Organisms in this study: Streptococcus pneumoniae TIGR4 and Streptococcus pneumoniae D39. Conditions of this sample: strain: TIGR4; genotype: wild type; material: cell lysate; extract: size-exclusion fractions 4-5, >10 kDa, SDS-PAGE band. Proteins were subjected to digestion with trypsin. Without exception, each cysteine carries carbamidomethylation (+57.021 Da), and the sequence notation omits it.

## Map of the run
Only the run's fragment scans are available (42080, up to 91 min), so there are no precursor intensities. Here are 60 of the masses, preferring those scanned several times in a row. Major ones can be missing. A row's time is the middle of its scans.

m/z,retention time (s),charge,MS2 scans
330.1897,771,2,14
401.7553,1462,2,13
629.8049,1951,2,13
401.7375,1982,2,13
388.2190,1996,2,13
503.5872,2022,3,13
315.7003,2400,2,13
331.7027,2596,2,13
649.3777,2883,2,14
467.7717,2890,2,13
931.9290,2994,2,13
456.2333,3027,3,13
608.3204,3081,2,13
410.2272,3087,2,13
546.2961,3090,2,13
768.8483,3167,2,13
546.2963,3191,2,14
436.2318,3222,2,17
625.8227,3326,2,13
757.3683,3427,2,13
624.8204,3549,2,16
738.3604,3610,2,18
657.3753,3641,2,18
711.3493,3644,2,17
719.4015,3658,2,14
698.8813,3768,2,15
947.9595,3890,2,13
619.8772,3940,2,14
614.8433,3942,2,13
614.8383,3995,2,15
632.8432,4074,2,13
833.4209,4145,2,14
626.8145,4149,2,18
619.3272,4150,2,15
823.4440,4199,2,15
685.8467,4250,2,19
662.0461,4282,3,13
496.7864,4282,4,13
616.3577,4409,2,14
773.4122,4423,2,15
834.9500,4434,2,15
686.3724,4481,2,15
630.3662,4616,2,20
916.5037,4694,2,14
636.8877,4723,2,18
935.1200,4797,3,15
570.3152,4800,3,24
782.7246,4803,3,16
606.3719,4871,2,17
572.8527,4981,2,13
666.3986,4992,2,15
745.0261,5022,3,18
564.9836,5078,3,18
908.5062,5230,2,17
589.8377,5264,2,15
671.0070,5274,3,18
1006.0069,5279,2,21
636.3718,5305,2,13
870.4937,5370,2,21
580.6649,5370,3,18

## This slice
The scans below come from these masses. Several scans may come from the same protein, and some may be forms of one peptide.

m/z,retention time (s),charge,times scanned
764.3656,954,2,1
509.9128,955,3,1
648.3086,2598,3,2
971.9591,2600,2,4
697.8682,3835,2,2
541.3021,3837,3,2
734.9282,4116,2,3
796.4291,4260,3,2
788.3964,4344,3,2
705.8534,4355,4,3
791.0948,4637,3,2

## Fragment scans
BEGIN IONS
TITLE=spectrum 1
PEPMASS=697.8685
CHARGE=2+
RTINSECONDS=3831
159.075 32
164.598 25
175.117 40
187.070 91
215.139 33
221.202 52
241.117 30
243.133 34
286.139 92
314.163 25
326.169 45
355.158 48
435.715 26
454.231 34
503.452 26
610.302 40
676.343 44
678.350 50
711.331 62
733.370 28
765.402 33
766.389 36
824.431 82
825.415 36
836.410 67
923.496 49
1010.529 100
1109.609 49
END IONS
Marked peaks: 175.117 (y1), 610.302 (y5), 711.331 (y6), 824.431 (y7), 923.496 (y8), 1010.529 (y9), 1109.609 (y10), 187.070 (b2), 286.139 (b3), 454.231 (b5-H2O), 159.075 (a2), 215.139 (int(IT))
Sequence: DAVVSVITYSANR
Conf.: high, 99%
Protein: Serine protease (SPD_2068, A0A0H2ZQD7)

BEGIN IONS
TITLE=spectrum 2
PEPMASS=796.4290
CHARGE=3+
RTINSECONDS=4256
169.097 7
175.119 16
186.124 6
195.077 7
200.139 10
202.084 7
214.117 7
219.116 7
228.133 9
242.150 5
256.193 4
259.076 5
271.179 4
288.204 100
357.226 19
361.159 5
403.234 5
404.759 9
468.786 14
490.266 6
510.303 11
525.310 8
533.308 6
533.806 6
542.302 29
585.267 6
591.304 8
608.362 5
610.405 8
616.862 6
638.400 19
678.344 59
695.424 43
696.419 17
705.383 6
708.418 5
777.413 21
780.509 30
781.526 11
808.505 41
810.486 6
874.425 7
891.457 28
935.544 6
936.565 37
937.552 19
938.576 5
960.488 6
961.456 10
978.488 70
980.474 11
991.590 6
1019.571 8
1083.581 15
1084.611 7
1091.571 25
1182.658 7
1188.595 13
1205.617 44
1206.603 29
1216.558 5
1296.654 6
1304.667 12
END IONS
Marked peaks: 175.119 (y1), 288.204 (y2), 403.234 (y3), 490.266 (y4), 678.344 (y6), 777.413 (y7), 891.457 (y8), 978.488 (y9), 1091.571 (y10), 1205.617 (y11), 357.226 (b3), 525.310 (b5), 638.400 (b6), 695.424 (b7), 808.505 (b8), 404.759 (b8²⁺), 936.565 (b9), 468.786 (b9²⁺), 542.302 (b10²⁺), 1182.658 (b11), 271.179 (y2-NH3), 874.425 (y8-NH3), 961.456 (y9-NH3), 1188.595 (y11-NH3), 610.405 (a6), 780.509 (a8), 169.097 (int(PA)), 186.124 (int(VN-CO)), 200.139 (int(NL-CO)), 202.084 (int(SN)), 214.117 (int(VN)), 228.133 (int(NL)), 242.150 (int(IQ))
Sequence: VTRPALGIQM[Oxidation]VNLSNVSTSDIR
Conf.: high, 99%
Protein: Serine protease (SPD_2068, A0A0H2ZQD7)

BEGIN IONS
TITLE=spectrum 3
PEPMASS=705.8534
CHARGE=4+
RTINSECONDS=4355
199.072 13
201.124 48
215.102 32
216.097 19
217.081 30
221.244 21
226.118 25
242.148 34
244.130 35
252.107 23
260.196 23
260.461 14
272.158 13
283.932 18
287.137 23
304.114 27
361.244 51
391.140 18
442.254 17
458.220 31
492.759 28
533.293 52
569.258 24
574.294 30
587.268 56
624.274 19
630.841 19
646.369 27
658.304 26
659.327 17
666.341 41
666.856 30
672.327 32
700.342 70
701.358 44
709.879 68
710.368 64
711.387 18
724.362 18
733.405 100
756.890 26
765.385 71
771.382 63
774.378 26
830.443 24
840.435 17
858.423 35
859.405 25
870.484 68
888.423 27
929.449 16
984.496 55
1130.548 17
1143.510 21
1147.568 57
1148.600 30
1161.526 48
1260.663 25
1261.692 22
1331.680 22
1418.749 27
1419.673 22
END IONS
Marked peaks: 260.196 (y2), 361.244 (y3), 533.293 (y5), 646.369 (y6), 733.405 (y7), 870.484 (y8), 984.496 (y9), 492.759 (y9²⁺), 1147.568 (y10), 574.294 (y10²⁺), 1260.663 (y11), 630.841 (y11²⁺), 1331.680 (y12), 666.341 (y12²⁺), 1418.749 (y13), 709.879 (y13²⁺), 830.443 (y15²⁺), 215.102 (b2), 458.220 (b4), 587.268 (b5), 700.342 (b6), 771.382 (b7), 858.423 (b8), 1161.526 (b11), 1130.548 (y10-NH3), 765.385 (y14-NH3²⁺), 569.258 (b5-H2O), 1143.510 (b11-H2O), 701.358 (parent-H2O⁴⁺), 199.072 (int(TD-H2O)), 201.124 (int(SI)), 216.097 (int(QS)), 217.081 (int(TD)), 242.148 (int(LQ)), 244.130 (int(DK)), 252.107 (int(NH)), 272.158 (int(IAS)), 287.137 (int(QSA)), 304.114 (int(STD))
Sequence: VDDKEIASSTDLQSALYNHSIGDTIK
Conf.: high, 99%
Protein: Serine protease (SPD_2068, A0A0H2ZQD7)

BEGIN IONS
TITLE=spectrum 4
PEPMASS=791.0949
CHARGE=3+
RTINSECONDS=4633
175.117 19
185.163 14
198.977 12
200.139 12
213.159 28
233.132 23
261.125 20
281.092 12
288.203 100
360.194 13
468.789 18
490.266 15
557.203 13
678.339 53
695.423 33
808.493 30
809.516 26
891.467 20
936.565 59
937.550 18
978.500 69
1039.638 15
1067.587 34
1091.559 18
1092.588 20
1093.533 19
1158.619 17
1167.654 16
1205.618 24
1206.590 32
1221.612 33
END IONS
Compared with scan 2, this peptide measures about 16.00 Da lighter. Shared peaks include scan 2's y1, y2, y4, y6, y8, y9, y10 and y11.
Marked peaks: 175.117 (y1), 288.203 (y2), 490.266 (y4), 678.339 (y6), 891.467 (y8), 978.500 (y9), 1091.559 (y10), 1205.618 (y11), 695.423 (b7), 808.493 (b8), 936.565 (b9), 468.789 (b9²⁺), 1067.587 (b10)
Sequence: VTRPALGIQMVNLSNVSTSDIR
Conf.: high, 99%
Protein: Serine protease (SPD_2068, A0A0H2ZQD7)

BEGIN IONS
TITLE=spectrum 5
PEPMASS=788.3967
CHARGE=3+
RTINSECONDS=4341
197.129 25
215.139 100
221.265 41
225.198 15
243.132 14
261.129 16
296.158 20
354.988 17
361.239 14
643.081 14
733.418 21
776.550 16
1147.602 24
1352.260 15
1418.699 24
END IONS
Relative to scan 3, this peptide measures about 457.22 Da lighter. Recurring here: scan 3's y3 and y7. Shifted by that mass: scan 3's b6 to 243.132 (b2 here).
Marked peaks: 361.239 (y3), 733.418 (y7), 1418.699 (y13), 243.132 (b2), 296.158 (b3-H2O), 215.139 (a2)
Sequence: EIASSTDLQSALYNHSIGDTIK
Conf.: low, 60%
Protein: Serine protease (SPD_2068, A0A0H2ZQD7), if the peptide is right

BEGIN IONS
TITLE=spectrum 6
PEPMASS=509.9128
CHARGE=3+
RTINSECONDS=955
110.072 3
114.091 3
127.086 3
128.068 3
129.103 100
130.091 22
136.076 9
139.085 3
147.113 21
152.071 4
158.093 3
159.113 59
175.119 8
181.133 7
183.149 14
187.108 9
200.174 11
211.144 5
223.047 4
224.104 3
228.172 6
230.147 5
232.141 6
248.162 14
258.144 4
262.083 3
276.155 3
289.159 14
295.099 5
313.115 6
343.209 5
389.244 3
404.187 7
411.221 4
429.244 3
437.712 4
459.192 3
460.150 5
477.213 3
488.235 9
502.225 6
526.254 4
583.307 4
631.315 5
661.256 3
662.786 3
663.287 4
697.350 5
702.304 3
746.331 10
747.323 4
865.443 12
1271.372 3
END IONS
Marked peaks: 147.113 (y1), 276.155 (y2), 389.244 (y3), 697.350 (y6), 865.443 (y8), 187.108 (b2), 663.287 (b6), 129.103 (y1-H2O), 258.144 (y2-H2O), 159.113 (a2), 110.072 (immonium H)
Sequence: SVQSNM[Oxidation]PANGHLEK
Conf.: fairly high, 90%
Protein: Serine protease (SPD_2068, A0A0H2ZQD7)

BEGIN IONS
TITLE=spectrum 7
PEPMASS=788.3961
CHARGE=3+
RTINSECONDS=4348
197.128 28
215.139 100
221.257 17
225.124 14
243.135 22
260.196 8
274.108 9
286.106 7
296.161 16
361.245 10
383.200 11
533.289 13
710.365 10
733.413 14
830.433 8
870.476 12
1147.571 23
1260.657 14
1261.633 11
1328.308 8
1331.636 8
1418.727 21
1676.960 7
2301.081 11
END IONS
Relative to scan 3, this peptide measures about 457.22 Da lighter. Shared peaks include that scan's y3, y5, y7, y8, y10, y11, y13 and y15²⁺.
Marked peaks: 260.196 (y2), 361.245 (y3), 533.289 (y5), 733.413 (y7), 870.476 (y8), 1147.571 (y10), 1260.657 (y11), 1418.727 (y13), 830.433 (y15²⁺), 243.135 (b2), 225.124 (b2-H2O), 296.161 (b3-H2O), 383.200 (b4-H2O), 215.139 (a2)
Sequence: EIASSTDLQSALYNHSIGDTIK
Conf.: fairly high, 90%
Protein: Serine protease (SPD_2068, A0A0H2ZQD7)

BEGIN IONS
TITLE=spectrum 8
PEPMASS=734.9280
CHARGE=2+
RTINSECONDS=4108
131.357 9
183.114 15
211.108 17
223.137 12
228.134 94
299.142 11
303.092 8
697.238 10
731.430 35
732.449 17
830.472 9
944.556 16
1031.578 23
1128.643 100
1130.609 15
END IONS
Marked peaks: 731.430 (y7), 944.556 (y9), 1031.578 (y10), 1128.643 (y11), 228.134 (b2), 211.108 (b2-NH3)
Sequence: LNIPSNVTSGVIVR
Conf.: fairly high, 90%
Protein: Serine protease (SPD_2068, A0A0H2ZQD7)

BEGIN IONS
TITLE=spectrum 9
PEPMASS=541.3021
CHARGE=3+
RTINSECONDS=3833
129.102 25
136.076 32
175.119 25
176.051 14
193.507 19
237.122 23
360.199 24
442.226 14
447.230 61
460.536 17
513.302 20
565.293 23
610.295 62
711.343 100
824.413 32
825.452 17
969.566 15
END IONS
Compared with scan 1, the neutral mass is about 227.16 Da heavier. Shared peaks include that scan's y1, y5 and y6. Moved by the same mass: that scan's b3 to 513.302 (b5 here).
Marked peaks: 175.119 (y1), 360.199 (y3), 447.230 (y4), 610.295 (y5), 711.343 (y6), 513.302 (b5), 136.076 (immonium Y)
Sequence: VKDAVVSVITYSANR
Conf.: high, 99%
Protein: Serine protease (SPD_2068, A0A0H2ZQD7)

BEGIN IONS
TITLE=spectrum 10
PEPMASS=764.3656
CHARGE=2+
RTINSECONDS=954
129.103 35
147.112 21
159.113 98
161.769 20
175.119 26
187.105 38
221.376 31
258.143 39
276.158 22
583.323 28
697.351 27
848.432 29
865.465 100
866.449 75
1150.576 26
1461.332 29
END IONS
The same neutral mass as scan 6, at another charge and at about the same time. Shared peaks include scan 6's b2, y1, y2 and y6.
Marked peaks: 147.112 (y1), 276.158 (y2), 583.323 (y5), 697.351 (y6), 865.465 (y8), 187.105 (b2), 129.103 (y1-H2O), 258.143 (y2-H2O), 848.432 (y8-NH3), 159.113 (a2)
Sequence: SVQSNM[Oxidation]PANGHLEK
Conf.: fairly high, 90%
Protein: Serine protease (SPD_2068, A0A0H2ZQD7)

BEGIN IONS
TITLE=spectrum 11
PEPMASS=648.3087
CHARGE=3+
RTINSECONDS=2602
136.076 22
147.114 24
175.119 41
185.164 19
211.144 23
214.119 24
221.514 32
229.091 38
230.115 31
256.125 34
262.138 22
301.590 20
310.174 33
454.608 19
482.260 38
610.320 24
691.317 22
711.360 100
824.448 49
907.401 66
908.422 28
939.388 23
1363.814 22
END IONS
Marked peaks: 147.114 (y1), 310.174 (y2), 482.260 (y4), 610.320 (y5), 711.360 (y6), 824.448 (y7), 256.125 (b3-H2O), 214.119 (int(VN)), 229.091 (int(NN)), 230.115 (int(TQ)), 136.076 (immonium Y)
Sequence: SSVNNSNNNSTITQTAYK
Conf.: fairly high, 90%
Protein: Serine protease (SPD_2068, A0A0H2ZQD7)

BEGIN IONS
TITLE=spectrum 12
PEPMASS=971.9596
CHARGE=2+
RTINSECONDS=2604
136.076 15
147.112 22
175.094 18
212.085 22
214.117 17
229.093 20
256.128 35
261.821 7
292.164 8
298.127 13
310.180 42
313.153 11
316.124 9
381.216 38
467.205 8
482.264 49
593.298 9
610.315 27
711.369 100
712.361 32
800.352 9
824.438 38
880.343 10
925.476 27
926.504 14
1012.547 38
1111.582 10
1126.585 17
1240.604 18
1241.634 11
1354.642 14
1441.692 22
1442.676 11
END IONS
The same neutral mass as scan 11, in a different charge state and at about the same time. The peaks in common include that scan's y1, y2, y4, y5, y6 and y7.
Marked peaks: 147.112 (y1), 310.180 (y2), 381.216 (y3), 482.264 (y4), 610.315 (y5), 711.369 (y6), 824.438 (y7), 1012.547 (y9), 1126.585 (y10), 1240.604 (y11), 1354.642 (y12), 1441.692 (y13), 292.164 (y2-H2O), 593.298 (y5-NH3), 256.128 (b3-H2O), 214.117 (int(VN)), 229.093 (int(NN)), 316.124 (int(NNS)), 136.076 (immonium Y)
Sequence: SSVNNSNNNSTITQTAYK
Conf.: high, 99%
Protein: Serine protease (SPD_2068, A0A0H2ZQD7)

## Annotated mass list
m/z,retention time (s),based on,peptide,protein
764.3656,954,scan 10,SVQSNM[Oxidation]PANGHLEK,Serine protease (A0A0H2ZQD7)
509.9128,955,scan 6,SVQSNM[Oxidation]PANGHLEK,Serine protease (A0A0H2ZQD7)
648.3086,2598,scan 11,SSVNNSNNNSTITQTAYK,Serine protease (A0A0H2ZQD7)
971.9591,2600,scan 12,SSVNNSNNNSTITQTAYK,Serine protease (A0A0H2ZQD7)
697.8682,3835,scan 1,DAVVSVITYSANR,Serine protease (A0A0H2ZQD7)
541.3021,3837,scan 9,VKDAVVSVITYSANR,Serine protease (A0A0H2ZQD7)
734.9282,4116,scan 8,LNIPSNVTSGVIVR,Serine protease (A0A0H2ZQD7)
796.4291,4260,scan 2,VTRPALGIQM[Oxidation]VNLSNVSTSDIR,Serine protease (A0A0H2ZQD7)
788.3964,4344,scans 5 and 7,EIASSTDLQSALYNHSIGDTIK,Serine protease (A0A0H2ZQD7)
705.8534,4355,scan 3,VDDKEIASSTDLQSALYNHSIGDTIK,Serine protease (A0A0H2ZQD7)
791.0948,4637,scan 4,VTRPALGIQMVNLSNVSTSDIR,Serine protease (A0A0H2ZQD7)

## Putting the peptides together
- Scans 1, 2, 3, 4, 6, 7, 8, 9, 10, 11 and 12: 8 peptides of Serine protease (SPD_2068, A0A0H2ZQD7). These scans cover residues 39-56, 68-82, 286-307, 309-336 and 343-368 of its 393 residues. Scan 5 may belong here too.